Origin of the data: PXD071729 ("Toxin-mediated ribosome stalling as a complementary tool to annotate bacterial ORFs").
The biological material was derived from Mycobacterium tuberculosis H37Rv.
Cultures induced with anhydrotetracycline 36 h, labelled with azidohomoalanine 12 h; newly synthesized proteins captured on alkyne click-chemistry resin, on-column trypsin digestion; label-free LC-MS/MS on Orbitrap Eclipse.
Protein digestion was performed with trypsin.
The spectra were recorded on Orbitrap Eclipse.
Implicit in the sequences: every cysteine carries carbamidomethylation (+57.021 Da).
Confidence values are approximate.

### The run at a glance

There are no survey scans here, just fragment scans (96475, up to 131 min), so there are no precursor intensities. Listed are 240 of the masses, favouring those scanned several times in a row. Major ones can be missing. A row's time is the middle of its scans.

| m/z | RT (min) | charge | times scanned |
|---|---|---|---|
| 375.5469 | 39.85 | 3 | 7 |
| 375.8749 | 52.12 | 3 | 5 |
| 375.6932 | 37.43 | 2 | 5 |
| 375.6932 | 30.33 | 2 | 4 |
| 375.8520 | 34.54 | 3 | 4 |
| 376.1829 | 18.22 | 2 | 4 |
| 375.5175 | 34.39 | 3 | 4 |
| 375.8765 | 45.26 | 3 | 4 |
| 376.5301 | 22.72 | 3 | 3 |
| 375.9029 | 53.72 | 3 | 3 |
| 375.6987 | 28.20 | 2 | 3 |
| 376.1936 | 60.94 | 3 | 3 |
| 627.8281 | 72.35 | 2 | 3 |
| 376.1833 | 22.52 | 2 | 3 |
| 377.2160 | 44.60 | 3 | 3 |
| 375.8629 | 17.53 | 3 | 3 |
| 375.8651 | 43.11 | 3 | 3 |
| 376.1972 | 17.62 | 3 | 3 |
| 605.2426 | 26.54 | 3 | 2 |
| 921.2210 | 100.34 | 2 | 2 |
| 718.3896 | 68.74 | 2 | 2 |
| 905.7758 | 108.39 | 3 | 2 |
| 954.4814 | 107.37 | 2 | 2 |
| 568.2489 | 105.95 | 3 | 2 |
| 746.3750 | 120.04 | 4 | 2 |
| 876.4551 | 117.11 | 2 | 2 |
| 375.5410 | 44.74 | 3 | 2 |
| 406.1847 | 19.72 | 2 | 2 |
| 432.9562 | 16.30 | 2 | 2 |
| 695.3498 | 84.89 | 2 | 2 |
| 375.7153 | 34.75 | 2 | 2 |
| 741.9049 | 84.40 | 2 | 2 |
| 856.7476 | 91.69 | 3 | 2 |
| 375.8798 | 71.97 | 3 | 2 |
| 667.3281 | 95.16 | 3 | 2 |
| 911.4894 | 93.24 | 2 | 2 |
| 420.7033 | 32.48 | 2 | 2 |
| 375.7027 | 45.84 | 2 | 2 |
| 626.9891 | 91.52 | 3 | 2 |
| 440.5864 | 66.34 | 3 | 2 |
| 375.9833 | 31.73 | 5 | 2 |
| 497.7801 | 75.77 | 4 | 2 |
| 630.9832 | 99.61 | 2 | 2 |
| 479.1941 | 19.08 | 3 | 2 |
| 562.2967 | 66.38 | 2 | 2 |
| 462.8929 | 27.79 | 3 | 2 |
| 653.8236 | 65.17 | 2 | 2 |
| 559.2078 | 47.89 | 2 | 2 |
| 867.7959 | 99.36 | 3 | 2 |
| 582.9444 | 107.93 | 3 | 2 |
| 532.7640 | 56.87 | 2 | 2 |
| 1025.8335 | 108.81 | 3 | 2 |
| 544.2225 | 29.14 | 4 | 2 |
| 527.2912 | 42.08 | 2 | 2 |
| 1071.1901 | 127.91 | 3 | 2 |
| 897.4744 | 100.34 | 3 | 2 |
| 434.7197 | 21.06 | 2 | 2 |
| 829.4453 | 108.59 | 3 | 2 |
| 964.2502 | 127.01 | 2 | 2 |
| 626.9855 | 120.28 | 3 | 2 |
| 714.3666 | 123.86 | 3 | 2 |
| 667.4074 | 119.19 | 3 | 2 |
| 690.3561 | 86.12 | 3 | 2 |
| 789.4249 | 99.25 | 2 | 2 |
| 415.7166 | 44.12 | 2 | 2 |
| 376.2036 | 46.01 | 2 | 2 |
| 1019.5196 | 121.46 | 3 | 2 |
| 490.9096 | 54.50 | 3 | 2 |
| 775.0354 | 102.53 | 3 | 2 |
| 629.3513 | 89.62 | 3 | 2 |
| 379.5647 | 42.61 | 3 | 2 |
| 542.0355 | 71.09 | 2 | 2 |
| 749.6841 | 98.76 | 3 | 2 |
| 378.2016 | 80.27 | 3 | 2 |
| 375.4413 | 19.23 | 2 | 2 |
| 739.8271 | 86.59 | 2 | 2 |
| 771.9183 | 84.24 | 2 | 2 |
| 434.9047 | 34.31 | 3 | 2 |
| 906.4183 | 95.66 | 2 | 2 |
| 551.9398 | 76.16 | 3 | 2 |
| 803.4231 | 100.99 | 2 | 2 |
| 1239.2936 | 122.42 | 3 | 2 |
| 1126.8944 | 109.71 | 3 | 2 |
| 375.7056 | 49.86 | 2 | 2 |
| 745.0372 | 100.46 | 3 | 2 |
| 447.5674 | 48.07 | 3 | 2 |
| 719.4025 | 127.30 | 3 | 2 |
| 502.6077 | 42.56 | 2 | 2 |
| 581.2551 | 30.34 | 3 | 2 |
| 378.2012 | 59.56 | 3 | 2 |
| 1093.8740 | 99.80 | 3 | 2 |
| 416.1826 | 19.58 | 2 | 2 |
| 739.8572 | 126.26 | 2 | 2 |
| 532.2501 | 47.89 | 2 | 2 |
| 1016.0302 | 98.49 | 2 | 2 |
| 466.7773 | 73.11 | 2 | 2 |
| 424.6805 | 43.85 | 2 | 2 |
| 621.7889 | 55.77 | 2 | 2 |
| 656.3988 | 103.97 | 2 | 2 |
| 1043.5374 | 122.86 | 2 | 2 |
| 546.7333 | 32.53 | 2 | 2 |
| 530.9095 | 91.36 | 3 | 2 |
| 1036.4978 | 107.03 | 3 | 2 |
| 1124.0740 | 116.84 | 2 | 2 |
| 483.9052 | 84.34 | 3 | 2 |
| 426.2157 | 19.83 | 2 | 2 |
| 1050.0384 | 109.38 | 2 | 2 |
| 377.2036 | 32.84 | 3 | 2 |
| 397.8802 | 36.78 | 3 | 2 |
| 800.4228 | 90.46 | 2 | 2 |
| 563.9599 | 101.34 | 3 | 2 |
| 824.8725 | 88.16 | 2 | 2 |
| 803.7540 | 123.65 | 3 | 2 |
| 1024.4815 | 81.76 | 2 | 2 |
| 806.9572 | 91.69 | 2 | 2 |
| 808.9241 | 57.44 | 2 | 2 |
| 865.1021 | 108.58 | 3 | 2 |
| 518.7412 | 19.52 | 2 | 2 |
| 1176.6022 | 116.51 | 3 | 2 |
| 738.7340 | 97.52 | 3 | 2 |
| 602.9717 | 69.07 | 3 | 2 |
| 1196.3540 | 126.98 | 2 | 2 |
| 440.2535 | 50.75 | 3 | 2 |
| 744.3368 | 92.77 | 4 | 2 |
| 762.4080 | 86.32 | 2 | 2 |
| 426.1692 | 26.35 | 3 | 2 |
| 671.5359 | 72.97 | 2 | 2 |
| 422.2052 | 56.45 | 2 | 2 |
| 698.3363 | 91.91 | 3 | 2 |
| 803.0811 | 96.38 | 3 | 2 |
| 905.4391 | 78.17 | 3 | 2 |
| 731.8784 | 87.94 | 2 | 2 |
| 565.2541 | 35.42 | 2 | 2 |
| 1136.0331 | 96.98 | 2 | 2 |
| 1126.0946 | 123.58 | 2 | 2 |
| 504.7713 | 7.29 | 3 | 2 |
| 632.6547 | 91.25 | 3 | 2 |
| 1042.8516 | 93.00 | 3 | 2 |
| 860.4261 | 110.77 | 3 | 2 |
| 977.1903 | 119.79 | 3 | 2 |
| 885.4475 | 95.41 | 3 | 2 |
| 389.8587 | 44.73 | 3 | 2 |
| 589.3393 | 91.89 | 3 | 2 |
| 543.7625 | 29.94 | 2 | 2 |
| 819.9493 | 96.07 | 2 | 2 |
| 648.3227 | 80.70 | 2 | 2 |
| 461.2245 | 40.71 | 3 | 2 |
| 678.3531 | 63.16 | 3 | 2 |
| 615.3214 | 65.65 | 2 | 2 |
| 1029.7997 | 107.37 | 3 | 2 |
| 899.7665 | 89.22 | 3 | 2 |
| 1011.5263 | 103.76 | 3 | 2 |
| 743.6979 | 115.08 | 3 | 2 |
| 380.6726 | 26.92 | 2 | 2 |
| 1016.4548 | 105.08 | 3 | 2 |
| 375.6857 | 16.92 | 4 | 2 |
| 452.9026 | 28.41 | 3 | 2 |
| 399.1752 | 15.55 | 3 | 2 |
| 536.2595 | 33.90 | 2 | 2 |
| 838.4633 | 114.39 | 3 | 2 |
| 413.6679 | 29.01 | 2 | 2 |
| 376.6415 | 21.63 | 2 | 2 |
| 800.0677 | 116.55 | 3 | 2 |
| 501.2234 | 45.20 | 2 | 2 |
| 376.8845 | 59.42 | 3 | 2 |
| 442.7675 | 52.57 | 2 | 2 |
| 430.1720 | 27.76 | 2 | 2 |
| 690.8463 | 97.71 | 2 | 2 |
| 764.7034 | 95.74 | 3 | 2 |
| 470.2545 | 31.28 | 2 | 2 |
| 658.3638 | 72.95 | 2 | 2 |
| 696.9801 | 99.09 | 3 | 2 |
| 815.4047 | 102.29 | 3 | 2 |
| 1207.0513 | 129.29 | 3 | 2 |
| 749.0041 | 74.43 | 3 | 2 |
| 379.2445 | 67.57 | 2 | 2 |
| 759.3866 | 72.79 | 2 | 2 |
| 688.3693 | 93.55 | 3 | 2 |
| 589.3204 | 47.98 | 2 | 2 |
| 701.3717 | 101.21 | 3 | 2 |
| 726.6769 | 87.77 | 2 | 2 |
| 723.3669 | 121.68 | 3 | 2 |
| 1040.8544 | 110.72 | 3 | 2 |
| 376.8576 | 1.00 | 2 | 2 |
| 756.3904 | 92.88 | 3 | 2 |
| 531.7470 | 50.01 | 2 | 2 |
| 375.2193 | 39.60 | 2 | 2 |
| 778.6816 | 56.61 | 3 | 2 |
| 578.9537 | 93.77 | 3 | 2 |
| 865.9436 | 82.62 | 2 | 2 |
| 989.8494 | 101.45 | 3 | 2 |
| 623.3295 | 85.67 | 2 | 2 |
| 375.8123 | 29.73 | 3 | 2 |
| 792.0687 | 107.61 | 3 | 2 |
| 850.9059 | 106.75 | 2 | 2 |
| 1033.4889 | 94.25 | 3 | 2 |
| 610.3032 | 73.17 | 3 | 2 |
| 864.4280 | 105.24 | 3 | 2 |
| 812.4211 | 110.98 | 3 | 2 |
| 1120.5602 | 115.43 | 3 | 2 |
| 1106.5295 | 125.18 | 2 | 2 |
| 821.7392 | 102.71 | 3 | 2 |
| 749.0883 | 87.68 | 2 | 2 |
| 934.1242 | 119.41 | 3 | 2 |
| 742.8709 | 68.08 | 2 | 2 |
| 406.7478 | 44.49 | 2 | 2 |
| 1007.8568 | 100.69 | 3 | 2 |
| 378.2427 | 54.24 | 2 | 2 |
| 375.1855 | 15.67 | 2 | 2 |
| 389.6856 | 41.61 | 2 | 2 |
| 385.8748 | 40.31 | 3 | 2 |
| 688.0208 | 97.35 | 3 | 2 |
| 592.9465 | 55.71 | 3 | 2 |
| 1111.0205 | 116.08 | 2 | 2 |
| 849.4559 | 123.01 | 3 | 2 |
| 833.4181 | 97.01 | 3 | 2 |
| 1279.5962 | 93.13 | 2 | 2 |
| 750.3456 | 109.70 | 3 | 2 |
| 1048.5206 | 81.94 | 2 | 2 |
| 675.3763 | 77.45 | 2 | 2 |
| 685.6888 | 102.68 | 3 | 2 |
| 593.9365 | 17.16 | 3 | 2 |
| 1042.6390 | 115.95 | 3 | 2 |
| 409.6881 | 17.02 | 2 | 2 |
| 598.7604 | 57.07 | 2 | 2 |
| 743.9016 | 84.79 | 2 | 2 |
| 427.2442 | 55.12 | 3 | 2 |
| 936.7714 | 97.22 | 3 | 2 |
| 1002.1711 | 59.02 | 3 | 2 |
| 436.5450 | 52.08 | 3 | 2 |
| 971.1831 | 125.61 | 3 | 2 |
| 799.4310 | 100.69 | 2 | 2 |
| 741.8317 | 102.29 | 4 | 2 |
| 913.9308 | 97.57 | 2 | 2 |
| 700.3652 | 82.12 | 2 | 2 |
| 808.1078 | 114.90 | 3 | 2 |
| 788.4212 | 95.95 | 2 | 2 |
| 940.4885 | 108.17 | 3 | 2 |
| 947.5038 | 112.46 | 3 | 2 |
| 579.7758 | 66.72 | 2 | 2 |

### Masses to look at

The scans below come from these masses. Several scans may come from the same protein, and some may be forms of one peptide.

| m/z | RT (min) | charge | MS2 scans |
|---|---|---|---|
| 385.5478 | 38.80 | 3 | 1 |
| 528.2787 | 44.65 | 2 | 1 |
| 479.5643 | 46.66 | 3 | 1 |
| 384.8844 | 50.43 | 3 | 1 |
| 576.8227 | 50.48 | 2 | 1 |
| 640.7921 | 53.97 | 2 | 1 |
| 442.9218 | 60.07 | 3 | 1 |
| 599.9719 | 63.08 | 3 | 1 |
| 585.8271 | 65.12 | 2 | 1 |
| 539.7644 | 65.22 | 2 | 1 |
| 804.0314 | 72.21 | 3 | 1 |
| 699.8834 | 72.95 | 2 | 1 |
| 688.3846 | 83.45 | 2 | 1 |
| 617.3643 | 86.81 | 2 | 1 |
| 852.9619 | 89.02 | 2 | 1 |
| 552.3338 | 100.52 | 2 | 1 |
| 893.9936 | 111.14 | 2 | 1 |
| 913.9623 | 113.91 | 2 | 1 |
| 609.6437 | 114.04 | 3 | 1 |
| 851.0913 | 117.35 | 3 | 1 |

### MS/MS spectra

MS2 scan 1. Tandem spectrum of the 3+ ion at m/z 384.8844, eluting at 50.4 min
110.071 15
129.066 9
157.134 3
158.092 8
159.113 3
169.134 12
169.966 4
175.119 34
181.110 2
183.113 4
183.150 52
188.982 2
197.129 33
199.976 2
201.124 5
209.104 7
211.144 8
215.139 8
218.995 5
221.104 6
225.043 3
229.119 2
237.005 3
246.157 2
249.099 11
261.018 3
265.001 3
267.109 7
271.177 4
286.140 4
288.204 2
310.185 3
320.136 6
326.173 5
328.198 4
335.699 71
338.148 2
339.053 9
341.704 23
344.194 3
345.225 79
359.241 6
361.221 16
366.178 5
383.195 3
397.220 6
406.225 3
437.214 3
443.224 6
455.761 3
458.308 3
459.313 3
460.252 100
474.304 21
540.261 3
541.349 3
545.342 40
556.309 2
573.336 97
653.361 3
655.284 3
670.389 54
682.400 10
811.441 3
Likeliest peptide: EIVEHAISVR 99%
Source protein: Salicylate synthase (mbtI, P9WFX1)
Marked peaks:
110.071 15 imm H
129.066 9 ?
157.134 3 ?
158.092 8 y1-NH3
159.113 3 ?
169.134 12 ?
169.966 4 ?
175.119 34 y1
181.110 2 ?
183.113 4 ?
183.150 52 ?
188.982 2 ?
197.129 33 ?
199.976 2 ?
201.124 5 ?
209.104 7 ?
211.144 8 ?
215.139 8 a2
218.995 5 ?
221.104 6 ?
225.043 3 ?
229.119 2 ?
237.005 3 ?
246.157 2 ?
249.099 11 ?
261.018 3 ?
265.001 3 ?
267.109 7 ?
271.177 4 ?
286.140 4 ?
288.204 2 ?
310.185 3 ?
320.136 6 internal-EHA-H2O
326.173 5 ?
328.198 4 ?
335.699 71 ?
338.148 2 internal-EHA
339.053 9 ?
341.704 23 y6²⁺
344.194 3 y3-NH3
345.225 79 ?
359.241 6 ?
361.221 16 y3
366.178 5 internal-VEH
383.195 3 ?
397.220 6 y7-H2O²⁺
406.225 3 y7²⁺
437.214 3 internal-VEHA
443.224 6 ?
455.761 3 y8²⁺
458.308 3 ?
459.313 3 ?
460.252 100 ?
474.304 21 y4
540.261 3 ?
541.349 3 ?
545.342 40 y5
556.309 2 ?
573.336 97 ?
653.361 3 ?
655.284 3 ?
670.389 54 ?
682.400 10 y6
811.441 3 y7
Probably mixed in: VPIDGLR (2+), giving b2 197.129, y2 288.204, y3 345.225, y4 460.252, y5 573.336, y6 670.389

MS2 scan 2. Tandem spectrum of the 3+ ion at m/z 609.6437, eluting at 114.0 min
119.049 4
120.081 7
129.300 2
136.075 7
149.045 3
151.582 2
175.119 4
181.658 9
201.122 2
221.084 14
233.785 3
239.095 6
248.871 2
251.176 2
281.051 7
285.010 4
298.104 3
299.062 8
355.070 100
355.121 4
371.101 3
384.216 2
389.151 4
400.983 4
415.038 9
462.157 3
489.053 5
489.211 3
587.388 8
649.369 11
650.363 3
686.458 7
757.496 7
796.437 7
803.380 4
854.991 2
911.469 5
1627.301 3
Likeliest peptide: CVEVPFAIDFPLTYR 90%
Source protein: Salicylate synthase (mbtI, P9WFX1)
Marked peaks:
119.049 4 ?
120.081 7 imm F
129.300 2 ?
136.075 7 imm Y
149.045 3 ?
151.582 2 ?
175.119 4 y1
181.658 9 ?
201.122 2 ?
221.084 14 ?
233.785 3 ?
239.095 6 ?
248.871 2 ?
251.176 2 ?
281.051 7 ?
285.010 4 ?
298.104 3 ?
299.062 8 ?
355.070 100 ?
355.121 4 ?
371.101 3 ?
384.216 2 ?
389.151 4 b3
400.983 4 ?
415.038 9 ?
462.157 3 ?
489.053 5 ?
489.211 3 ?
587.388 8 ?
649.369 11 y5
650.363 3 ?
686.458 7 ?
757.496 7 ?
796.437 7 y6
803.380 4 b7
854.991 2 ?
911.469 5 y7
1627.301 3 ?

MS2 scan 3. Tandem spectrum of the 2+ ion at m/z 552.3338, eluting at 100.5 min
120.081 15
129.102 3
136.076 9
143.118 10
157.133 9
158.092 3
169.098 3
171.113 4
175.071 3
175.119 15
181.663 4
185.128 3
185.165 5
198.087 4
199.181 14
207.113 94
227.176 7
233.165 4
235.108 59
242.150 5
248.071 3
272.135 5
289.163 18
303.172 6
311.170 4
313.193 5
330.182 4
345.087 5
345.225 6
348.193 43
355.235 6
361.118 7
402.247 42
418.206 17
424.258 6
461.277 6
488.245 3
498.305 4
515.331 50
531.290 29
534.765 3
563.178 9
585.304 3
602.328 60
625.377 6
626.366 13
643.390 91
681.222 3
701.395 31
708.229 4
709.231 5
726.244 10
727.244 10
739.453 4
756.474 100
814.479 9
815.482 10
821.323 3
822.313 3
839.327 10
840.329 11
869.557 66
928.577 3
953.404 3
Likeliest peptide: SFLLQLGGIR 99%
Source protein: Salicylate synthase (mbtI, P9WFX1)
Marked peaks:
120.081 15 imm F
129.102 3 ?
136.076 9 ?
143.118 10 internal-LG-CO
157.133 9 ?
158.092 3 y1-NH3
169.098 3 ?
171.113 4 internal-LG
175.071 3 ?
175.119 15 y1
181.663 4 ?
185.128 3 ?
185.165 5 ?
198.087 4 ?
199.181 14 internal-LL-CO
207.113 94 a2
227.176 7 internal-LL
233.165 4 ?
235.108 59 b2
242.150 5 internal-LQ
248.071 3 ?
272.135 5 ?
289.163 18 ?
303.172 6 ?
311.170 4 ?
313.193 5 ?
330.182 4 b3-H2O
345.087 5 ?
345.225 6 y3
348.193 43 b3
355.235 6 internal-LLQ
361.118 7 ?
402.247 42 y4
418.206 17 ?
424.258 6 ?
461.277 6 b4
488.245 3 ?
498.305 4 y5-NH3
515.331 50 y5
531.290 29 ?
534.765 3 ?
563.178 9 ?
585.304 3 ?
602.328 60 ?
625.377 6 ?
626.366 13 y6-NH3
643.390 91 y6
681.222 3 ?
701.395 31 ?
708.229 4 ?
709.231 5 ?
726.244 10 ?
727.244 10 ?
739.453 4 y7-NH3
756.474 100 y7
814.479 9 ?
815.482 10 ?
821.323 3 ?
822.313 3 ?
839.327 10 ?
840.329 11 ?
869.557 66 y8
928.577 3 ?
953.404 3 ?
Probably mixed in: DSCEAYLLVALENR (3+), giving y2 289.163, y3 418.206, y4 531.290, b5 563.178, y5 602.328, y6 701.395, b6 726.244, y7 814.479, b7 839.327

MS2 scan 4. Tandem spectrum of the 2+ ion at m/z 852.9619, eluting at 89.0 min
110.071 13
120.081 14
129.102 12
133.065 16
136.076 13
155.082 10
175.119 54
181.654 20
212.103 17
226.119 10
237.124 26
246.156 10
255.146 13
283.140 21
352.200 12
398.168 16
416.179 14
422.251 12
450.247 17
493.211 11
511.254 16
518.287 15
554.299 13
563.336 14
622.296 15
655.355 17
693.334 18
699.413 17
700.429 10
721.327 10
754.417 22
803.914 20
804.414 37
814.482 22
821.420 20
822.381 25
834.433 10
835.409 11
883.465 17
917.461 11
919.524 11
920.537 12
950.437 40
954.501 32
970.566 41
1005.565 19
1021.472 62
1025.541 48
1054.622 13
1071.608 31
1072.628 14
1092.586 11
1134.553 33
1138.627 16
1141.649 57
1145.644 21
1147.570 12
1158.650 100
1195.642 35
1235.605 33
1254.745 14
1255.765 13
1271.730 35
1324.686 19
Likeliest peptide: SGSTTISTGVNEVLLAR 99%
Source protein: Uncharacterized protein Rv2569c (Rv2569c, P9WL93)
Marked peaks:
110.071 13 ?
120.081 14 ?
129.102 12 ?
133.065 16 ?
136.076 13 ?
155.082 10 ?
175.119 54 y1
181.654 20 ?
212.103 17 ?
226.119 10 ?
237.124 26 ?
246.156 10 y2
255.146 13 ?
283.140 21 ?
352.200 12 ?
398.168 16 ?
416.179 14 b5-H2O
422.251 12 ?
450.247 17 ?
493.211 11 ?
511.254 16 ?
518.287 15 ?
554.299 13 ?
563.336 14 ?
622.296 15 ?
655.355 17 ?
693.334 18 ?
699.413 17 ?
700.429 10 y6
721.327 10 ?
754.417 22 ?
803.914 20 ?
804.414 37 ?
814.482 22 y7
821.420 20 ?
822.381 25 ?
834.433 10 ?
835.409 11 ?
883.465 17 ?
917.461 11 ?
919.524 11 ?
920.537 12 ?
950.437 40 ?
954.501 32 ?
970.566 41 y9
1005.565 19 ?
1021.472 62 ?
1025.541 48 ?
1054.622 13 ?
1071.608 31 y10
1072.628 14 ?
1092.586 11 ?
1134.553 33 ?
1138.627 16 ?
1141.649 57 ?
1145.644 21 ?
1147.570 12 ?
1158.650 100 y11
1195.642 35 ?
1235.605 33 ?
1254.745 14 ?
1255.765 13 ?
1271.730 35 y12
1324.686 19 ?
Probably mixed in: IAQHISELIGGTPLVR (2+), giving b4 450.247, y7 699.413, b9 1005.565, y10 1054.622, y11 1141.649, y12 1254.745

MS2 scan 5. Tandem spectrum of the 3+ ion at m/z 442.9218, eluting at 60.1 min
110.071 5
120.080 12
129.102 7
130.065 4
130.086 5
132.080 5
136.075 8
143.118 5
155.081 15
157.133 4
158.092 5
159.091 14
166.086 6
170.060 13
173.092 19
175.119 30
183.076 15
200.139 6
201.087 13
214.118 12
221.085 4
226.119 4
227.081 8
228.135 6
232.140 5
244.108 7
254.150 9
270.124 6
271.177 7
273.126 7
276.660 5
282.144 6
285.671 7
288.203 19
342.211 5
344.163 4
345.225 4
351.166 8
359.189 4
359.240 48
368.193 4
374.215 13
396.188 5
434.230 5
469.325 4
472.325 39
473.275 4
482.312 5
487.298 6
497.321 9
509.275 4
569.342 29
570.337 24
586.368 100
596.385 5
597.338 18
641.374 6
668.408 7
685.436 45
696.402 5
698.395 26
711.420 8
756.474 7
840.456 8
Likeliest peptide: RVAVAVDEIAAGR 90%
Source protein: Salicylate synthase (mbtI, P9WFX1)
Marked peaks:
110.071 5 ?
120.080 12 b2-NH3²⁺
129.102 7 ?
130.065 4 ?
130.086 5 ?
132.080 5 ?
136.075 8 ?
143.118 5 ?
155.081 15 ?
157.133 4 ?
158.092 5 y1-NH3
159.091 14 ?
166.086 6 ?
170.060 13 ?
173.092 19 ?
175.119 30 y1
183.076 15 ?
200.139 6 ?
201.087 13 ?
214.118 12 ?
221.085 4 ?
226.119 4 ?
227.081 8 ?
228.135 6 ?
232.140 5 y2
244.108 7 ?
254.150 9 ?
270.124 6 ?
271.177 7 ?
273.126 7 ?
276.660 5 ?
282.144 6 ?
285.671 7 ?
288.203 19 ?
342.211 5 ?
344.163 4 ?
345.225 4 ?
351.166 8 ?
359.189 4 ?
359.240 48 ?
368.193 4 ?
374.215 13 y4
396.188 5 ?
434.230 5 ?
469.325 4 a5
472.325 39 ?
473.275 4 ?
482.312 5 ?
487.298 6 y5
497.321 9 b5
509.275 4 ?
569.342 29 ?
570.337 24 ?
586.368 100 ?
596.385 5 b6
597.338 18 ?
641.374 6 ?
668.408 7 ?
685.436 45 ?
696.402 5 ?
698.395 26 ?
711.420 8 b7
756.474 7 ?
840.456 8 b8
Probably mixed in: EAVNLALR (2+), giving b2 201.087, y2 288.203, y3 359.240, y4 472.325, y5 586.368, y6 685.436, y7 756.474

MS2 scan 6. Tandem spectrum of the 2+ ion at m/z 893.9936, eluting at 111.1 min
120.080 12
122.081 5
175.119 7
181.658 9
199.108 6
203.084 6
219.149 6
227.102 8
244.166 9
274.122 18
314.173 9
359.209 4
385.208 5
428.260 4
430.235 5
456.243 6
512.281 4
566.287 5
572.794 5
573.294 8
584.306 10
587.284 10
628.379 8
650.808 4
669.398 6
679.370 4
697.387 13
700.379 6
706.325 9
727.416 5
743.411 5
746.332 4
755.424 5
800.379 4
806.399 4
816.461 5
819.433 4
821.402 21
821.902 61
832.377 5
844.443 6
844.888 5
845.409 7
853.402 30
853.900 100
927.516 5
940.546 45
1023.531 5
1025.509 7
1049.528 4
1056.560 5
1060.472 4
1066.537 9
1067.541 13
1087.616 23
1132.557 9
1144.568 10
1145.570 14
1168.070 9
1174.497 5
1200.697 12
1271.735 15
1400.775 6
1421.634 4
Likeliest peptide: MAALEALFPAVTASGIPK 90%
Source protein: Salicylate synthase (mbtI, P9WFX1)
Marked peaks:
120.080 12 imm F
122.081 5 ?
175.119 7 ?
181.658 9 ?
199.108 6 ?
203.084 6 b2
219.149 6 ?
227.102 8 ?
244.166 9 y2
274.122 18 b3
314.173 9 internal-ALE
359.209 4 ?
385.208 5 internal-AALE
428.260 4 ?
430.235 5 ?
456.243 6 ?
512.281 4 ?
566.287 5 ?
572.794 5 ?
573.294 8 ?
584.306 10 ?
587.284 10 b6
628.379 8 ?
650.808 4 ?
669.398 6 ?
679.370 4 ?
697.387 13 ?
700.379 6 ?
706.325 9 ?
727.416 5 ?
743.411 5 ?
746.332 4 ?
755.424 5 y8-NH3
800.379 4 ?
806.399 4 ?
816.461 5 ?
819.433 4 ?
821.402 21 ?
821.902 61 ?
832.377 5 ?
844.443 6 ?
844.888 5 ?
845.409 7 ?
853.402 30 ?
853.900 100 ?
927.516 5 ?
940.546 45 y10
1023.531 5 ?
1025.509 7 ?
1049.528 4 ?
1056.560 5 ?
1060.472 4 ?
1066.537 9 ?
1067.541 13 ?
1087.616 23 y11
1132.557 9 ?
1144.568 10 ?
1145.570 14 ?
1168.070 9 ?
1174.497 5 ?
1200.697 12 y12
1271.735 15 y13
1400.775 6 y14
1421.634 4 ?

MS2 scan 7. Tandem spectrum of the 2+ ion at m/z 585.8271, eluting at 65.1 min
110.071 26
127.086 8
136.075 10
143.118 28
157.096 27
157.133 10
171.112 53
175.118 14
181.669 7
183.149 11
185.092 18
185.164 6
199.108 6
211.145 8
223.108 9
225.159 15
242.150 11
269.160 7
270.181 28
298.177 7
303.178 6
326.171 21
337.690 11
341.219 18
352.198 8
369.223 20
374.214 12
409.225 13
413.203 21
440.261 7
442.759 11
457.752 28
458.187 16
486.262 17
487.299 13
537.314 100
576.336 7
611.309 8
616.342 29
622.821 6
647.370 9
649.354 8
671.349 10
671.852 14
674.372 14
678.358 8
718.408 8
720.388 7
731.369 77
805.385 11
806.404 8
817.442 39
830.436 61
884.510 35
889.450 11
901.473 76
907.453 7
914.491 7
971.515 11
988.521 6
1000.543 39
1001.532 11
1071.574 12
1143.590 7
Against scan 5, this peptide measures about 156.10 Da lighter. Recurring here: that scan's y1, y4 and y5. Moved by the same mass: that scan's b5 to 341.219 (b4 here).
Likeliest peptide: VAVAVDEIAAGR 99%
Source protein: Salicylate synthase (mbtI, P9WFX1)
Marked peaks:
110.071 26 ?
127.086 8 ?
136.075 10 ?
143.118 28 a2
157.096 27 ?
157.133 10 ?
171.112 53 b2
175.118 14 y1
181.669 7 ?
183.149 11 ?
185.092 18 ?
185.164 6 ?
199.108 6 ?
211.145 8 ?
223.108 9 ?
225.159 15 ?
242.150 11 internal-AVA
269.160 7 ?
270.181 28 b3
298.177 7 ?
303.178 6 y3
326.171 21 ?
337.690 11 ?
341.219 18 b4
352.198 8 ?
369.223 20 ?
374.214 12 y4
409.225 13 ?
413.203 21 ?
440.261 7 ?
442.759 11 ?
457.752 28 ?
458.187 16 ?
486.262 17 ?
487.299 13 y5
537.314 100 ?
576.336 7 ?
611.309 8 ?
616.342 29 y6
622.821 6 ?
647.370 9 ?
649.354 8 ?
671.349 10 ?
671.852 14 ?
674.372 14 ?
678.358 8 ?
718.408 8 ?
720.388 7 ?
731.369 77 y7
805.385 11 ?
806.404 8 ?
817.442 39 ?
830.436 61 y8
884.510 35 ?
889.450 11 ?
901.473 76 y9
907.453 7 ?
914.491 7 ?
971.515 11 ?
988.521 6 ?
1000.543 39 y10
1001.532 11 ?
1071.574 12 y11
1143.590 7 ?
Probably mixed in: SPLDPTSGDPLHPAPPR (3+), giving b2 185.092, b3 298.177, y3 369.223, b4 413.203, y4 440.261, y5 537.314, y6 674.372, y8 884.510, y11 1143.590

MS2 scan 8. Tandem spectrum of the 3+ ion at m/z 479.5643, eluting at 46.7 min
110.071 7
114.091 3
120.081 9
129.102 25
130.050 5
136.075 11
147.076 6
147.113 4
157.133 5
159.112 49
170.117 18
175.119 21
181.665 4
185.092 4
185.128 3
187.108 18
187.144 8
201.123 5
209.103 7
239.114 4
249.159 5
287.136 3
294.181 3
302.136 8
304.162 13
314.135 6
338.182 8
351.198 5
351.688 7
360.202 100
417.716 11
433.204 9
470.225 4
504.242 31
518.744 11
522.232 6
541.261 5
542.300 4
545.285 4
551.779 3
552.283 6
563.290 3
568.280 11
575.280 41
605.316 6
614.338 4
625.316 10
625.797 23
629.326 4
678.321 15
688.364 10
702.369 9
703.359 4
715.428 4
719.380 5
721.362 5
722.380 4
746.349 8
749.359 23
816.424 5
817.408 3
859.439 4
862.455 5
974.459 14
Likeliest peptide: SVDVSDDPSGFRR 99%
Source protein: Salicylate synthase (mbtI, P9WFX1)
Marked peaks:
110.071 7 ?
114.091 3 ?
120.081 9 imm F
129.102 25 ?
130.050 5 ?
136.075 11 ?
147.076 6 ?
147.113 4 ?
157.133 5 ?
159.112 49 a2
170.117 18 ?
175.119 21 y1
181.665 4 ?
185.092 4 internal-PS
185.128 3 ?
187.108 18 b2
187.144 8 ?
201.123 5 ?
209.103 7 ?
239.114 4 ?
249.159 5 ?
287.136 3 ?
294.181 3 ?
302.136 8 b3
304.162 13 ?
314.135 6 ?
338.182 8 ?
351.198 5 y6-H2O²⁺
351.688 7 y6-NH3²⁺
360.202 100 y6²⁺
417.716 11 y7²⁺
433.204 9 ?
470.225 4 b5-H2O
504.242 31 ?
518.744 11 y9²⁺
522.232 6 ?
541.261 5 ?
542.300 4 ?
545.285 4 internal-PSGFR
551.779 3 ?
552.283 6 ?
563.290 3 ?
568.280 11 y10²⁺
575.280 41 ?
605.316 6 y5-NH3
614.338 4 ?
625.316 10 ?
625.797 23 y11²⁺
629.326 4 ?
678.321 15 ?
688.364 10 ?
702.369 9 y6-NH3
703.359 4 ?
715.428 4 ?
719.380 5 ?
721.362 5 ?
722.380 4 ?
746.349 8 ?
749.359 23 ?
816.424 5 ?
817.408 3 ?
859.439 4 ?
862.455 5 ?
974.459 14 ?
Probably mixed in: AHPSEVGALAAEER (3+), giving b2 209.103, y2 304.162, y3 433.204, y4 504.242, b5 522.232, y5 575.280, b7 678.321, y6 688.364, b8 749.359, y8 816.424

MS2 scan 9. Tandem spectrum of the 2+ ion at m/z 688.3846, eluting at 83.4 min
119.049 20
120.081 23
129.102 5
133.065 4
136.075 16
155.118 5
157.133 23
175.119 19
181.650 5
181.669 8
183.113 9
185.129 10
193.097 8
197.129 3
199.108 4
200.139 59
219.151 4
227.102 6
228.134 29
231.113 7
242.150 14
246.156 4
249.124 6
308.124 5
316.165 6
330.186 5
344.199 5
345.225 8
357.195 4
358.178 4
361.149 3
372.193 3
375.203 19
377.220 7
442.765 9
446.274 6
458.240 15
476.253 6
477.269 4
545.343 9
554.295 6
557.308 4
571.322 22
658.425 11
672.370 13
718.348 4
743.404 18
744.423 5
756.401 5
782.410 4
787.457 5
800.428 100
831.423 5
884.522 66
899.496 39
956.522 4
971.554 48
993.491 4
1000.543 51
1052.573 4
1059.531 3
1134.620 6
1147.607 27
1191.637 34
Likeliest peptide: ALGYSPELVTAVR 99%
Source protein: Salicylate synthase (mbtI, P9WFX1)
Marked peaks:
119.049 20 ?
120.081 23 ?
129.102 5 ?
133.065 4 ?
136.075 16 imm Y
155.118 5 ?
157.133 23 a2
175.119 19 y1
181.650 5 ?
181.669 8 ?
183.113 9 ?
185.129 10 b2
193.097 8 ?
197.129 3 ?
199.108 4 ?
200.139 59 ?
219.151 4 ?
227.102 6 ?
228.134 29 ?
231.113 7 ?
242.150 14 b3
246.156 4 ?
249.124 6 ?
308.124 5 internal-GYS
316.165 6 ?
330.186 5 ?
344.199 5 ?
345.225 8 y3
357.195 4 ?
358.178 4 ?
361.149 3 ?
372.193 3 ?
375.203 19 ?
377.220 7 ?
442.765 9 y8²⁺
446.274 6 y4
458.240 15 ?
476.253 6 ?
477.269 4 y9-H2O²⁺
545.343 9 y5
554.295 6 ?
557.308 4 ?
571.322 22 ?
658.425 11 y6
672.370 13 ?
718.348 4 b7
743.404 18 ?
744.423 5 ?
756.401 5 ?
782.410 4 ?
787.457 5 ?
800.428 100 ?
831.423 5 b8
884.522 66 y8
899.496 39 ?
956.522 4 ?
971.554 48 y9
993.491 4 ?
1000.543 51 ?
1052.573 4 ?
1059.531 3 ?
1134.620 6 y10
1147.607 27 ?
1191.637 34 y11
Probably mixed in: NLFTVGATPEVAR (2+), giving b2 228.134, y2 246.156, b3 375.203, b4 476.253, y5 571.322, y6 672.370, y7 743.404, y8 800.428, y9 899.496, y10 1000.543, y11 1147.607

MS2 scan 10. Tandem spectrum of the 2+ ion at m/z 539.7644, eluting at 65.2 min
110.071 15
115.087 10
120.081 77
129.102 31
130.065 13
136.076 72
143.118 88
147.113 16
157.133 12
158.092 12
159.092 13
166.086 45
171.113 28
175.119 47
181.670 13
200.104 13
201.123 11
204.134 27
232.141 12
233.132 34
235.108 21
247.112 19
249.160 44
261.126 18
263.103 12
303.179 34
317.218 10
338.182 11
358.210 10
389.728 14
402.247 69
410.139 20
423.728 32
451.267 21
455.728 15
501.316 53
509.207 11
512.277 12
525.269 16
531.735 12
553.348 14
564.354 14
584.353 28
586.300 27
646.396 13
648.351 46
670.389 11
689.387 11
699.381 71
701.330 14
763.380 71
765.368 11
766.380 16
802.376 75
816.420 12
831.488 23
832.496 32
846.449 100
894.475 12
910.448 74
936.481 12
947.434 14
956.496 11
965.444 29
Likeliest peptide: IYTDFTYR 99%
Source protein: Uncharacterized protein Rv2569c (Rv2569c, P9WL93)
Marked peaks:
110.071 15 ?
115.087 10 ?
120.081 77 imm F
129.102 31 ?
130.065 13 ?
136.076 72 imm Y
143.118 88 ?
147.113 16 ?
157.133 12 ?
158.092 12 y1-NH3
159.092 13 ?
166.086 45 ?
171.113 28 ?
175.119 47 y1
181.670 13 ?
200.104 13 ?
201.123 11 ?
204.134 27 ?
232.141 12 ?
233.132 34 ?
235.108 21 ?
247.112 19 ?
249.160 44 a2
261.126 18 ?
263.103 12 ?
303.179 34 ?
317.218 10 ?
338.182 11 y2
358.210 10 ?
389.728 14 ?
402.247 69 ?
410.139 20 ?
423.728 32 ?
451.267 21 ?
455.728 15 ?
501.316 53 ?
509.207 11 ?
512.277 12 ?
525.269 16 ?
531.735 12 ?
553.348 14 ?
564.354 14 ?
584.353 28 ?
586.300 27 y4
646.396 13 ?
648.351 46 ?
670.389 11 ?
689.387 11 ?
699.381 71 ?
701.330 14 y5
763.380 71 ?
765.368 11 ?
766.380 16 ?
802.376 75 y6
816.420 12 ?
831.488 23 ?
832.496 32 ?
846.449 100 ?
894.475 12 ?
910.448 74 ?
936.481 12 ?
947.434 14 y7-H2O
956.496 11 ?
965.444 29 y7

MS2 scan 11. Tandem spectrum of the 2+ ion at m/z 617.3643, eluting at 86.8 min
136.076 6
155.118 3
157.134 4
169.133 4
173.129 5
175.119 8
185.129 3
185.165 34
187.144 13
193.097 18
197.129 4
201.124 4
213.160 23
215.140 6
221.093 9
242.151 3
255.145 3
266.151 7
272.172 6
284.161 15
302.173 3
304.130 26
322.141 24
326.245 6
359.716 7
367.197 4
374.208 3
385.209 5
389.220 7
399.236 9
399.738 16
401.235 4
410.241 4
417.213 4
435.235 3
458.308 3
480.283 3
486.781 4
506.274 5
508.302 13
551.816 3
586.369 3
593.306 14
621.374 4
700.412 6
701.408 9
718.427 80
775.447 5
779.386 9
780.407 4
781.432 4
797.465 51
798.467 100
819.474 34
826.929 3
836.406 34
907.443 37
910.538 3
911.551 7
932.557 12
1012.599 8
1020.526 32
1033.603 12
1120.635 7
Likeliest peptide: LSTLTPYLVAR 99%
Source protein: Salicylate synthase (mbtI, P9WFX1)
Marked peaks:
136.076 6 imm Y
155.118 3 ?
157.134 4 ?
169.133 4 ?
173.129 5 a2
175.119 8 y1
185.129 3 ?
185.165 34 ?
187.144 13 ?
193.097 18 ?
197.129 4 ?
201.124 4 b2
213.160 23 ?
215.140 6 ?
221.093 9 ?
242.151 3 ?
255.145 3 ?
266.151 7 ?
272.172 6 ?
284.161 15 b3-H2O
302.173 3 b3
304.130 26 ?
322.141 24 ?
326.245 6 ?
359.716 7 y6²⁺
367.197 4 ?
374.208 3 internal-PYL
385.209 5 ?
389.220 7 ?
399.236 9 ?
399.738 16 ?
401.235 4 y7-H2O²⁺
410.241 4 y7²⁺
417.213 4 ?
435.235 3 ?
458.308 3 y4
480.283 3 ?
486.781 4 ?
506.274 5 ?
508.302 13 y9-H2O²⁺
551.816 3 y10-H2O²⁺
586.369 3 ?
593.306 14 ?
621.374 4 y5
700.412 6 ?
701.408 9 ?
718.427 80 y6
775.447 5 ?
779.386 9 ?
780.407 4 ?
781.432 4 ?
797.465 51 ?
798.467 100 ?
819.474 34 y7
826.929 3 ?
836.406 34 ?
907.443 37 ?
910.538 3 ?
911.551 7 ?
932.557 12 y8
1012.599 8 ?
1020.526 32 ?
1033.603 12 y9
1120.635 7 y10
Probably mixed in: VIIAGWSAYPR (2+), giving b2 213.160, y2 272.172, b3 326.245, y3 435.235, y4 506.274, y5 593.306, y6 779.386, y7 836.406, y8 907.443, y9 1020.526

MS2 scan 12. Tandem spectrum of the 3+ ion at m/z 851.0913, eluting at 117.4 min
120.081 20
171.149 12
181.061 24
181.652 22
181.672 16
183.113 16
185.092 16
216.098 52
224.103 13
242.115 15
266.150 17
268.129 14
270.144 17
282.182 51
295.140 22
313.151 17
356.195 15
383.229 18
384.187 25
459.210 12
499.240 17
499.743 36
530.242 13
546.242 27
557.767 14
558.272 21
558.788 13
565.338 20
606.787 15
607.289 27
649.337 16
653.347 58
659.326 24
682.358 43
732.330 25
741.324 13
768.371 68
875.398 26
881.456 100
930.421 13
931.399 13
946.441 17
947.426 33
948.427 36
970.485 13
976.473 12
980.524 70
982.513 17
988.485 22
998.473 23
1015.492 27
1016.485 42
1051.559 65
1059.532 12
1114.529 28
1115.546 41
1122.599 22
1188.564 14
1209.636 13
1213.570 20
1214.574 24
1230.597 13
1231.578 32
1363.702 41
Likeliest peptide: SSLEEITDIAEPGSAAVIDFMTVR 99%
Source protein: Salicylate synthase (mbtI, P9WFX1)
Marked peaks:
120.081 20 imm F
171.149 12 ?
181.061 24 ?
181.652 22 ?
181.672 16 ?
183.113 16 ?
185.092 16 ?
216.098 52 internal-GSA
224.103 13 internal-PGS-H2O
242.115 15 internal-PGS
266.150 17 ?
268.129 14 ?
270.144 17 b3-H2O
282.182 51 ?
295.140 22 ?
313.151 17 internal-PGSA
356.195 15 ?
383.229 18 ?
384.187 25 internal-PGSAA
459.210 12 internal-SLEE
499.240 17 ?
499.743 36 ?
530.242 13 ?
546.242 27 b5
557.767 14 ?
558.272 21 ?
558.788 13 ?
565.338 20 ?
606.787 15 ?
607.289 27 ?
649.337 16 ?
653.347 58 y5
659.326 24 b6
682.358 43 y13²⁺
732.330 25 ?
741.324 13 ?
768.371 68 y6
875.398 26 b8
881.456 100 y7
930.421 13 ?
931.399 13 ?
946.441 17 ?
947.426 33 ?
948.427 36 ?
970.485 13 ?
976.473 12 ?
980.524 70 y8
982.513 17 ?
988.485 22 b9
998.473 23 ?
1015.492 27 ?
1016.485 42 ?
1051.559 65 y9
1059.532 12 ?
1114.529 28 ?
1115.546 41 ?
1122.599 22 y10
1188.564 14 b11
1209.636 13 y11
1213.570 20 ?
1214.574 24 ?
1230.597 13 ?
1231.578 32 ?
1363.702 41 y13

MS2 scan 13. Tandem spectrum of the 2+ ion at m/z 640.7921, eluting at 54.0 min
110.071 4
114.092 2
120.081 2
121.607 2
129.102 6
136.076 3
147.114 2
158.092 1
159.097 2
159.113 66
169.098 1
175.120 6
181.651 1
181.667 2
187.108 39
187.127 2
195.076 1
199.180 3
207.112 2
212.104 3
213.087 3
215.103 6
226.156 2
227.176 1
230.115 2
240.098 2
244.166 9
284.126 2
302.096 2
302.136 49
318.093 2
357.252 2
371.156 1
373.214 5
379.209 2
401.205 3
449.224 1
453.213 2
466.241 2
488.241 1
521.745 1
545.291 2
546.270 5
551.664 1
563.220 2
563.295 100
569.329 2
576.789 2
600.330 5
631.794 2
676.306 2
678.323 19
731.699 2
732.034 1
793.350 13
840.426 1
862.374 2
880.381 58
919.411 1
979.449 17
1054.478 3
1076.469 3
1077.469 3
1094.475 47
Against scan 8, this peptide measures about 156.10 Da lighter. The peaks in common include that scan's b2, b3 and y1.
Likeliest peptide: SVDVSDDPSGFR 99%
Source protein: Salicylate synthase (mbtI, P9WFX1)
Marked peaks:
110.071 4 ?
114.092 2 ?
120.081 2 imm F
121.607 2 ?
129.102 6 ?
136.076 3 ?
147.114 2 ?
158.092 1 y1-NH3
159.097 2 ?
159.113 66 a2
169.098 1 b2-H2O
175.120 6 y1
181.651 1 ?
181.667 2 ?
187.108 39 b2
187.127 2 ?
195.076 1 ?
199.180 3 ?
207.112 2 ?
212.104 3 ?
213.087 3 internal-DP
215.103 6 internal-VD
226.156 2 ?
227.176 1 ?
230.115 2 ?
240.098 2 ?
244.166 9 ?
284.126 2 b3-H2O
302.096 2 ?
302.136 49 b3
318.093 2 internal-SDD
357.252 2 ?
371.156 1 ?
373.214 5 ?
379.209 2 y3
401.205 3 b4
449.224 1 ?
453.213 2 ?
466.241 2 y4
488.241 1 b5
521.745 1 ?
545.291 2 ?
546.270 5 y5-NH3
551.664 1 ?
563.220 2 ?
563.295 100 y5
569.329 2 ?
576.789 2 ?
600.330 5 ?
631.794 2 prec-H2O²⁺
676.306 2 ?
678.323 19 y6
731.699 2 ?
732.034 1 ?
793.350 13 y7
840.426 1 ?
862.374 2 y8-H2O
880.381 58 y8
919.411 1 ?
979.449 17 y9
1054.478 3 ?
1076.469 3 y10-H2O
1077.469 3 y10-H2O iso1
1094.475 47 y10

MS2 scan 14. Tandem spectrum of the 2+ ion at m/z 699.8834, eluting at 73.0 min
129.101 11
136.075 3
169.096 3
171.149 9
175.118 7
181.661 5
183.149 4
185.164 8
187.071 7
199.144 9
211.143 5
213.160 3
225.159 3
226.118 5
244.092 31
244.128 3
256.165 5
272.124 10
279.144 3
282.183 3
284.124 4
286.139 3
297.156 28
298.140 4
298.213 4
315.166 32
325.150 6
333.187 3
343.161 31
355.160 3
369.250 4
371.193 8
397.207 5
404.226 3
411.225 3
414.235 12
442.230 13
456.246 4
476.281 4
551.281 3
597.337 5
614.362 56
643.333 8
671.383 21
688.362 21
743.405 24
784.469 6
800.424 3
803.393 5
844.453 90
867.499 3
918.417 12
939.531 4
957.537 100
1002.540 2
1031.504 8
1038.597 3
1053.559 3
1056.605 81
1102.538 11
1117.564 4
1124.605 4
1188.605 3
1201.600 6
Likeliest peptide: ADGVVITEPLAGTR 99%
Source protein: Salicylate synthase (mbtI, P9WFX1)
Marked peaks:
129.101 11 ?
136.075 3 ?
169.096 3 ?
171.149 9 ?
175.118 7 y1
181.661 5 ?
183.149 4 internal-PL-CO
185.164 8 internal-VI-CO
187.071 7 b2
199.144 9 ?
211.143 5 internal-PL
213.160 3 internal-VI
225.159 3 ?
226.118 5 ?
244.092 31 b3
244.128 3 ?
256.165 5 internal-GVV
272.124 10 internal-DGV
279.144 3 ?
282.183 3 internal-PLA
284.124 4 ?
286.139 3 ?
297.156 28 ?
298.140 4 ?
298.213 4 ?
315.166 32 a4
325.150 6 b4-H2O
333.187 3 y3
343.161 31 b4
355.160 3 ?
369.250 4 ?
371.193 8 internal-DGVV
397.207 5 ?
404.226 3 y4
411.225 3 internal-EPLA
414.235 12 a5
442.230 13 b5
456.246 4 ?
476.281 4 ?
551.281 3 ?
597.337 5 y6-NH3
614.362 56 y6
643.333 8 ?
671.383 21 ?
688.362 21 ?
743.405 24 y7
784.469 6 ?
800.424 3 ?
803.393 5 ?
844.453 90 y8
867.499 3 ?
918.417 12 ?
939.531 4 y9-H2O
957.537 100 y9
1002.540 2 ?
1031.504 8 ?
1038.597 3 y10-H2O
1053.559 3 ?
1056.605 81 y10
1102.538 11 ?
1117.564 4 ?
1124.605 4 ?
1188.605 3 ?
1201.600 6 ?
Probably mixed in: VVVAIDDPDTSLR (2+), giving b2 199.144, b3 298.213, b4 369.250, y4 476.281, y6 688.362, y7 803.393, y8 918.417, y9 1031.504, y10 1102.538, y11 1201.600

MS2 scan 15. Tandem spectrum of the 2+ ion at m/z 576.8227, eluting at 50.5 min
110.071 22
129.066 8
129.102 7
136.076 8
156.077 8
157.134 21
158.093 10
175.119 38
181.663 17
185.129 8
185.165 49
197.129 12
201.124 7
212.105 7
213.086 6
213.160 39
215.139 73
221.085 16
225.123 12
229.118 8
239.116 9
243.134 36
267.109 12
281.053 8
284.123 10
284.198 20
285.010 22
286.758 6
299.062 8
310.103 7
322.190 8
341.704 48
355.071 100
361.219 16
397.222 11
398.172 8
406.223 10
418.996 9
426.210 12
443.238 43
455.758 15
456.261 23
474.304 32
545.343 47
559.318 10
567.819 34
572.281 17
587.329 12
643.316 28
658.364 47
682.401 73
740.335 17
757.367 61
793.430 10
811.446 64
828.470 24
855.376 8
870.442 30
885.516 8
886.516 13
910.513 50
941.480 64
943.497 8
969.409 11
The same neutral mass as scan 1, at another charge and at about the same time. Recurring here: scan 1's y3, y4, y5, y6, y6²⁺, y7, y7²⁺ and y8²⁺.
Likeliest peptide: EIVEHAISVR 99%
Source protein: Salicylate synthase (mbtI, P9WFX1)
Marked peaks:
110.071 22 imm H
129.066 8 ?
129.102 7 ?
136.076 8 ?
156.077 8 ?
157.134 21 internal-AI-CO
158.093 10 y1-NH3
175.119 38 y1
181.663 17 ?
185.129 8 internal-AI
185.165 49 ?
197.129 12 ?
201.124 7 internal-IS
212.105 7 ?
213.086 6 ?
213.160 39 ?
215.139 73 a2
221.085 16 ?
225.123 12 b2-H2O
229.118 8 internal-VE
239.116 9 internal-EH-CO
243.134 36 b2
267.109 12 internal-EH
281.053 8 ?
284.123 10 ?
284.198 20 ?
285.010 22 ?
286.758 6 ?
299.062 8 ?
310.103 7 ?
322.190 8 internal-HAI
341.704 48 y6²⁺
355.071 100 ?
361.219 16 y3
397.222 11 y7-H2O²⁺
398.172 8 ?
406.223 10 y7²⁺
418.996 9 ?
426.210 12 ?
443.238 43 ?
455.758 15 y8²⁺
456.261 23 ?
474.304 32 y4
545.343 47 y5
559.318 10 ?
567.819 34 prec-H2O²⁺
572.281 17 ?
587.329 12 ?
643.316 28 ?
658.364 47 ?
682.401 73 y6
740.335 17 ?
757.367 61 ?
793.430 10 y7-H2O
811.446 64 y7
828.470 24 ?
855.376 8 ?
870.442 30 ?
885.516 8 ?
886.516 13 ?
910.513 50 y8
941.480 64 ?
943.497 8 ?
969.409 11 ?
Probably mixed in: VIAINAEPNGR (2+), giving b2 213.160, b3 284.198, y4 443.238, y5 572.281, y6 643.316, y8 870.442, y9 941.480

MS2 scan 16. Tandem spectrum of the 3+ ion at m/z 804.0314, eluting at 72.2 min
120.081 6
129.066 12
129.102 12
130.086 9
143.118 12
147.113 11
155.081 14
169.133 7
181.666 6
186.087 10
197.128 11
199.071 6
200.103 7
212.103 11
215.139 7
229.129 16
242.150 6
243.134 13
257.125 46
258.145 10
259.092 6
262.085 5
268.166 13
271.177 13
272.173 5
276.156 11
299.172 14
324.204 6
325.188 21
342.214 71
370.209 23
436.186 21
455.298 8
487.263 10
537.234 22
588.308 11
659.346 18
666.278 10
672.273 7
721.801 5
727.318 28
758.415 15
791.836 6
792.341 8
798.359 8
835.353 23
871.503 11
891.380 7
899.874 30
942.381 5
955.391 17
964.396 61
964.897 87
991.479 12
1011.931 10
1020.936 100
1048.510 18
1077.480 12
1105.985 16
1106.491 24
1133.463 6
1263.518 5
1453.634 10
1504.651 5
Likeliest peptide: AGAGIIEESEPEREFEETCEK 99%
Source protein: Salicylate synthase (mbtI, P9WFX1)
Marked peaks:
120.081 6 imm F
129.066 12 b2
129.102 12 y1-H2O
130.086 9 y1-NH3
143.118 12 ?
147.113 11 y1
155.081 14 ?
169.133 7 ?
181.666 6 ?
186.087 10 internal-GAG
197.128 11 ?
199.071 6 ?
200.103 7 b3
212.103 11 ?
215.139 7 internal-IE-CO
229.129 16 a4
242.150 6 internal-AGI
243.134 13 internal-IE
257.125 46 b4
258.145 10 y2-H2O
259.092 6 internal-EE
262.085 5 internal-TC
268.166 13 ?
271.177 13 ?
272.173 5 ?
276.156 11 y2
299.172 14 internal-GAGI
324.204 6 ?
325.188 21 ?
342.214 71 a5
370.209 23 b5
436.186 21 y3
455.298 8 ?
487.263 10 ?
537.234 22 y4
588.308 11 ?
659.346 18 ?
666.278 10 y5
672.273 7 ?
721.801 5 ?
727.318 28 y11²⁺
758.415 15 ?
791.836 6 y12²⁺
792.341 8 y12²⁺ iso1
798.359 8 prec-NH3³⁺
835.353 23 y13²⁺
871.503 11 ?
891.380 7 ?
899.874 30 y14²⁺
942.381 5 y7
955.391 17 y15-H2O²⁺
964.396 61 y15²⁺
964.897 87 y15²⁺ iso1
991.479 12 ?
1011.931 10 y16-H2O²⁺
1020.936 100 y16²⁺
1048.510 18 ?
1077.480 12 y17²⁺
1105.985 16 y18²⁺
1106.491 24 y18²⁺ iso1
1133.463 6 ?
1263.518 5 ?
1453.634 10 y11
1504.651 5 ?

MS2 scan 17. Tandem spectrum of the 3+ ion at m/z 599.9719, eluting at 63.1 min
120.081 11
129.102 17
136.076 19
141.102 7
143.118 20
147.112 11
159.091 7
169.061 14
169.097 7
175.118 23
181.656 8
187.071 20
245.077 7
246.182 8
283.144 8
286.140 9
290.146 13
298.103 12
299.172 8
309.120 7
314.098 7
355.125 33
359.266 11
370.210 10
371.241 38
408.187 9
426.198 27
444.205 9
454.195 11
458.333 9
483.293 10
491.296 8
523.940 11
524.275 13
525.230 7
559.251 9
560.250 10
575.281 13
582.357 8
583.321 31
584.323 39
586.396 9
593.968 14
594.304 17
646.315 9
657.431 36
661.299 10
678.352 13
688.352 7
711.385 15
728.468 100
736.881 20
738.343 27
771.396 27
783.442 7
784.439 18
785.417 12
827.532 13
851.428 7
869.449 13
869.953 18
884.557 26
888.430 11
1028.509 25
Likeliest peptide: QQWSGRPGAALGEAVDR 90%
Source protein: Salicylate synthase (mbtI, P9WFX1)
Marked peaks:
120.081 11 ?
129.102 17 ?
136.076 19 ?
141.102 7 ?
143.118 20 ?
147.112 11 ?
159.091 7 imm W
169.061 14 ?
169.097 7 ?
175.118 23 y1
181.656 8 ?
187.071 20 ?
245.077 7 ?
246.182 8 ?
283.144 8 ?
286.140 9 ?
290.146 13 y2
298.103 12 ?
299.172 8 ?
309.120 7 ?
314.098 7 ?
355.125 33 ?
359.266 11 ?
370.210 10 ?
371.241 38 ?
408.187 9 ?
426.198 27 ?
444.205 9 ?
454.195 11 ?
458.333 9 ?
483.293 10 ?
491.296 8 ?
523.940 11 ?
524.275 13 ?
525.230 7 ?
559.251 9 ?
560.250 10 ?
575.281 13 ?
582.357 8 ?
583.321 31 ?
584.323 39 ?
586.396 9 ?
593.968 14 prec-H2O³⁺
594.304 17 prec-H2O³⁺ iso1
646.315 9 y6
657.431 36 ?
661.299 10 ?
678.352 13 y14²⁺
688.352 7 ?
711.385 15 ?
728.468 100 ?
736.881 20 ?
738.343 27 ?
771.396 27 y15²⁺
783.442 7 ?
784.439 18 ?
785.417 12 ?
827.532 13 ?
851.428 7 ?
869.449 13 ?
869.953 18 ?
884.557 26 ?
888.430 11 ?
1028.509 25 ?
Probably mixed in: EGEGVAAQVLVK (2+), giving y1 147.112, b2 187.071, y2 246.182, y3 359.266, y4 458.333, y5 586.396, y6 657.431, y7 728.468, y8 827.532, y9 884.557

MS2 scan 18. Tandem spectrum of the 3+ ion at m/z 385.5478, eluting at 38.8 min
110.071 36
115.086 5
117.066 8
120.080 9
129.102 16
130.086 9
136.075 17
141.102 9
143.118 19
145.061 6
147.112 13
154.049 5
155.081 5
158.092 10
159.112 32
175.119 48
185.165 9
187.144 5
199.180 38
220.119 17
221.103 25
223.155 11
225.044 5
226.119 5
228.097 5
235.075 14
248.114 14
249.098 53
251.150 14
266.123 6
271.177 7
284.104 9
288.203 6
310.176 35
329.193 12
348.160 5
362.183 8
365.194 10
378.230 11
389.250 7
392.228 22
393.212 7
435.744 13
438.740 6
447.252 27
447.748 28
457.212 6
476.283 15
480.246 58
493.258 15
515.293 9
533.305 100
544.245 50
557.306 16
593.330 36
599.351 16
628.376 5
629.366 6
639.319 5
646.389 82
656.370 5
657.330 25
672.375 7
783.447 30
Likeliest peptide: GSVQHLGSTIR 99%
Source protein: Salicylate synthase (mbtI, P9WFX1)
Marked peaks:
110.071 36 imm H
115.086 5 ?
117.066 8 a2
120.080 9 ?
129.102 16 ?
130.086 9 ?
136.075 17 ?
141.102 9 ?
143.118 19 ?
145.061 6 b2
147.112 13 ?
154.049 5 ?
155.081 5 ?
158.092 10 y1-NH3
159.112 32 ?
175.119 48 y1
185.165 9 ?
187.144 5 ?
199.180 38 ?
220.119 17 ?
221.103 25 ?
223.155 11 ?
225.044 5 ?
226.119 5 b3-H2O
228.097 5 ?
235.075 14 ?
248.114 14 ?
249.098 53 ?
251.150 14 ?
266.123 6 ?
271.177 7 y2-NH3
284.104 9 ?
288.203 6 y2
310.176 35 ?
329.193 12 ?
348.160 5 ?
362.183 8 ?
365.194 10 internal-VQH
378.230 11 ?
389.250 7 y3
392.228 22 y7²⁺
393.212 7 ?
435.744 13 ?
438.740 6 ?
447.252 27 y8-H2O²⁺
447.748 28 y8-NH3²⁺
457.212 6 ?
476.283 15 y4
480.246 58 ?
493.258 15 ?
515.293 9 y5-H2O
533.305 100 y5
544.245 50 ?
557.306 16 ?
593.330 36 ?
599.351 16 ?
628.376 5 y6-H2O
629.366 6 y6-NH3
639.319 5 ?
646.389 82 y6
656.370 5 ?
657.330 25 ?
672.375 7 ?
783.447 30 y7

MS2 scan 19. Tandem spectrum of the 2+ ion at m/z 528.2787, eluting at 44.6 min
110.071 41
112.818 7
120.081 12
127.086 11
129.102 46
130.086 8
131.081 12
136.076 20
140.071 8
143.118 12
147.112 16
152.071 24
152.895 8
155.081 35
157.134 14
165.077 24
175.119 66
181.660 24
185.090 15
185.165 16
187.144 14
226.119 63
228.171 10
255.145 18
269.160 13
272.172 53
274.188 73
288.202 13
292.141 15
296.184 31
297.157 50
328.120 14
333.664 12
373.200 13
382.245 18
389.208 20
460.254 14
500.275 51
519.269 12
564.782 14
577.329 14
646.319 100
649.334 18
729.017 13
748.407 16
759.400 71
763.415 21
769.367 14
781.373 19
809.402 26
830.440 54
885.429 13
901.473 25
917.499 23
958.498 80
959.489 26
Likeliest peptide: PGAALGEAVDR 99%
Source protein: Salicylate synthase (mbtI, P9WFX1)
Marked peaks:
110.071 41 ?
112.818 7 ?
120.081 12 ?
127.086 11 a2
129.102 46 ?
130.086 8 ?
131.081 12 ?
136.076 20 ?
140.071 8 ?
143.118 12 ?
147.112 16 ?
152.071 24 ?
152.895 8 ?
155.081 35 b2
157.134 14 ?
165.077 24 ?
175.119 66 y1
181.660 24 ?
185.090 15 ?
185.165 16 ?
187.144 14 ?
226.119 63 b3
228.171 10 ?
255.145 18 ?
269.160 13 a4
272.172 53 ?
274.188 73 ?
288.202 13 ?
292.141 15 ?
296.184 31 ?
297.157 50 b4
328.120 14 ?
333.664 12 ?
373.200 13 ?
382.245 18 ?
389.208 20 ?
460.254 14 y4
500.275 51 ?
519.269 12 prec-H2O²⁺
564.782 14 ?
577.329 14 ?
646.319 100 y6
649.334 18 b8-H2O
729.017 13 ?
748.407 16 b9-H2O
759.400 71 y7
763.415 21 ?
769.367 14 ?
781.373 19 ?
809.402 26 ?
830.440 54 y8
885.429 13 ?
901.473 25 y9
917.499 23 ?
958.498 80 y10
959.489 26 ?

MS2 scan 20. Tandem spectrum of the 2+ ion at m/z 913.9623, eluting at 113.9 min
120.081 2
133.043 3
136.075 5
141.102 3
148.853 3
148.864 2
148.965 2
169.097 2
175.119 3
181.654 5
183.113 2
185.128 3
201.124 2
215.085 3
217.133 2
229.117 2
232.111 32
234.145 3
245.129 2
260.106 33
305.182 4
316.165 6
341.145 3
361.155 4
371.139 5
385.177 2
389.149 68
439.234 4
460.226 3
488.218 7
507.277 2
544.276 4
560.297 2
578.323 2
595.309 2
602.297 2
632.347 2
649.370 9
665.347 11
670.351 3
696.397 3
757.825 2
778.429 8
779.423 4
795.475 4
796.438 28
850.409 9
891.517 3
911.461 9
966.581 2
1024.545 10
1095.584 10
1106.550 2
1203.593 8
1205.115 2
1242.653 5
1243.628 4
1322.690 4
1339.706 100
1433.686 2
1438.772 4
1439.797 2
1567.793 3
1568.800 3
The same neutral mass as scan 2, in a different charge state and at about the same time. Recurring here: scan 2's b3, y1, y5, y6 and y7.
Likeliest peptide: CVEVPFAIDFPLTYR 99%
Source protein: Salicylate synthase (mbtI, P9WFX1)
Marked peaks:
120.081 2 imm F
133.043 3 a1
136.075 5 imm Y
141.102 3 ?
148.853 3 ?
148.864 2 ?
148.965 2 ?
169.097 2 ?
175.119 3 y1
181.654 5 ?
183.113 2 ?
185.128 3 ?
201.124 2 internal-VE-CO
215.085 3 ?
217.133 2 internal-PF-CO
229.117 2 internal-VE
232.111 32 a2
234.145 3 ?
245.129 2 internal-PF
260.106 33 b2
305.182 4 ?
316.165 6 internal-PFA
341.145 3 ?
361.155 4 a3
371.139 5 b3-H2O
385.177 2 ?
389.149 68 b3
439.234 4 y3
460.226 3 a4
488.218 7 b4
507.277 2 ?
544.276 4 internal-PFAID
560.297 2 ?
578.323 2 ?
595.309 2 ?
602.297 2 ?
632.347 2 y5-NH3
649.370 9 y5
665.347 11 ?
670.351 3 y11²⁺
696.397 3 ?
757.825 2 ?
778.429 8 y6-H2O
779.423 4 ?
795.475 4 ?
796.438 28 y6
850.409 9 ?
891.517 3 ?
911.461 9 y7
966.581 2 ?
1024.545 10 y8
1095.584 10 y9
1106.550 2 ?
1203.593 8 ?
1205.115 2 ?
1242.653 5 y10
1243.628 4 ?
1322.690 4 y11-NH3
1339.706 100 y11
1433.686 2 ?
1438.772 4 y12
1439.797 2 ?
1567.793 3 ?
1568.800 3 ?
Probably mixed in: LALQAAGAVVAYLDDDNM(ox)LLSATTASK (3+), giving b2 185.128, y2 234.145, y3 305.182, y5 507.277, y7 665.347, b9 795.475, y9 891.517

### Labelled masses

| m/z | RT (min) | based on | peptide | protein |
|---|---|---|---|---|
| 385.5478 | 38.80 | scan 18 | GSVQHLGSTIR | mbtI |
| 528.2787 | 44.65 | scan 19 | PGAALGEAVDR | mbtI |
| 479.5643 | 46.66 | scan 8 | SVDVSDDPSGFRR | mbtI |
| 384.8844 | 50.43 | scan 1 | EIVEHAISVR | mbtI |
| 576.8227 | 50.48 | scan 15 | EIVEHAISVR | mbtI |
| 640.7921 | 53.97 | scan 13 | SVDVSDDPSGFR | mbtI |
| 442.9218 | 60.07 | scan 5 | RVAVAVDEIAAGR | mbtI |
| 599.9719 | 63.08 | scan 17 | QQWSGRPGAALGEAVDR | mbtI |
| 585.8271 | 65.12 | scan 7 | VAVAVDEIAAGR | mbtI |
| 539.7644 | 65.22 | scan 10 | IYTDFTYR | Rv2569c |
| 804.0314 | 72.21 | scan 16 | AGAGIIEESEPEREFEETCEK | mbtI |
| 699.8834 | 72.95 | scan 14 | ADGVVITEPLAGTR | mbtI |
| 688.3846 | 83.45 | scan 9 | ALGYSPELVTAVR | mbtI |
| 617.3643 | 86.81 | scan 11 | LSTLTPYLVAR | mbtI |
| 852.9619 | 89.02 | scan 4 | SGSTTISTGVNEVLLAR | Rv2569c |
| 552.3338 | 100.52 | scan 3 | SFLLQLGGIR | mbtI |
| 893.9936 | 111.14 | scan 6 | MAALEALFPAVTASGIPK | mbtI |
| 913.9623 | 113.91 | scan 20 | CVEVPFAIDFPLTYR | mbtI |
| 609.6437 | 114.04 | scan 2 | CVEVPFAIDFPLTYR | mbtI |
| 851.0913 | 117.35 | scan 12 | SSLEEITDIAEPGSAAVIDFMTVR | mbtI |

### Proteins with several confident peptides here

- Scans 1, 2, 3, 5, 6, 7, 8, 9, 11, 12, 13, 14, 15, 16, 17, 18, 19 and 20: 16 peptides of Salicylate synthase (mbtI, P9WFX1). These scans cover residues 82-98, 177-202, 211-225, 236-272, 294-327, 330-340, 350-367 and 418-449 of its 450 residues.
- Scans 4 and 10: 2 peptides of Uncharacterized protein Rv2569c (Rv2569c, P9WL93). These scans cover residues 168-192 of its 314 residues.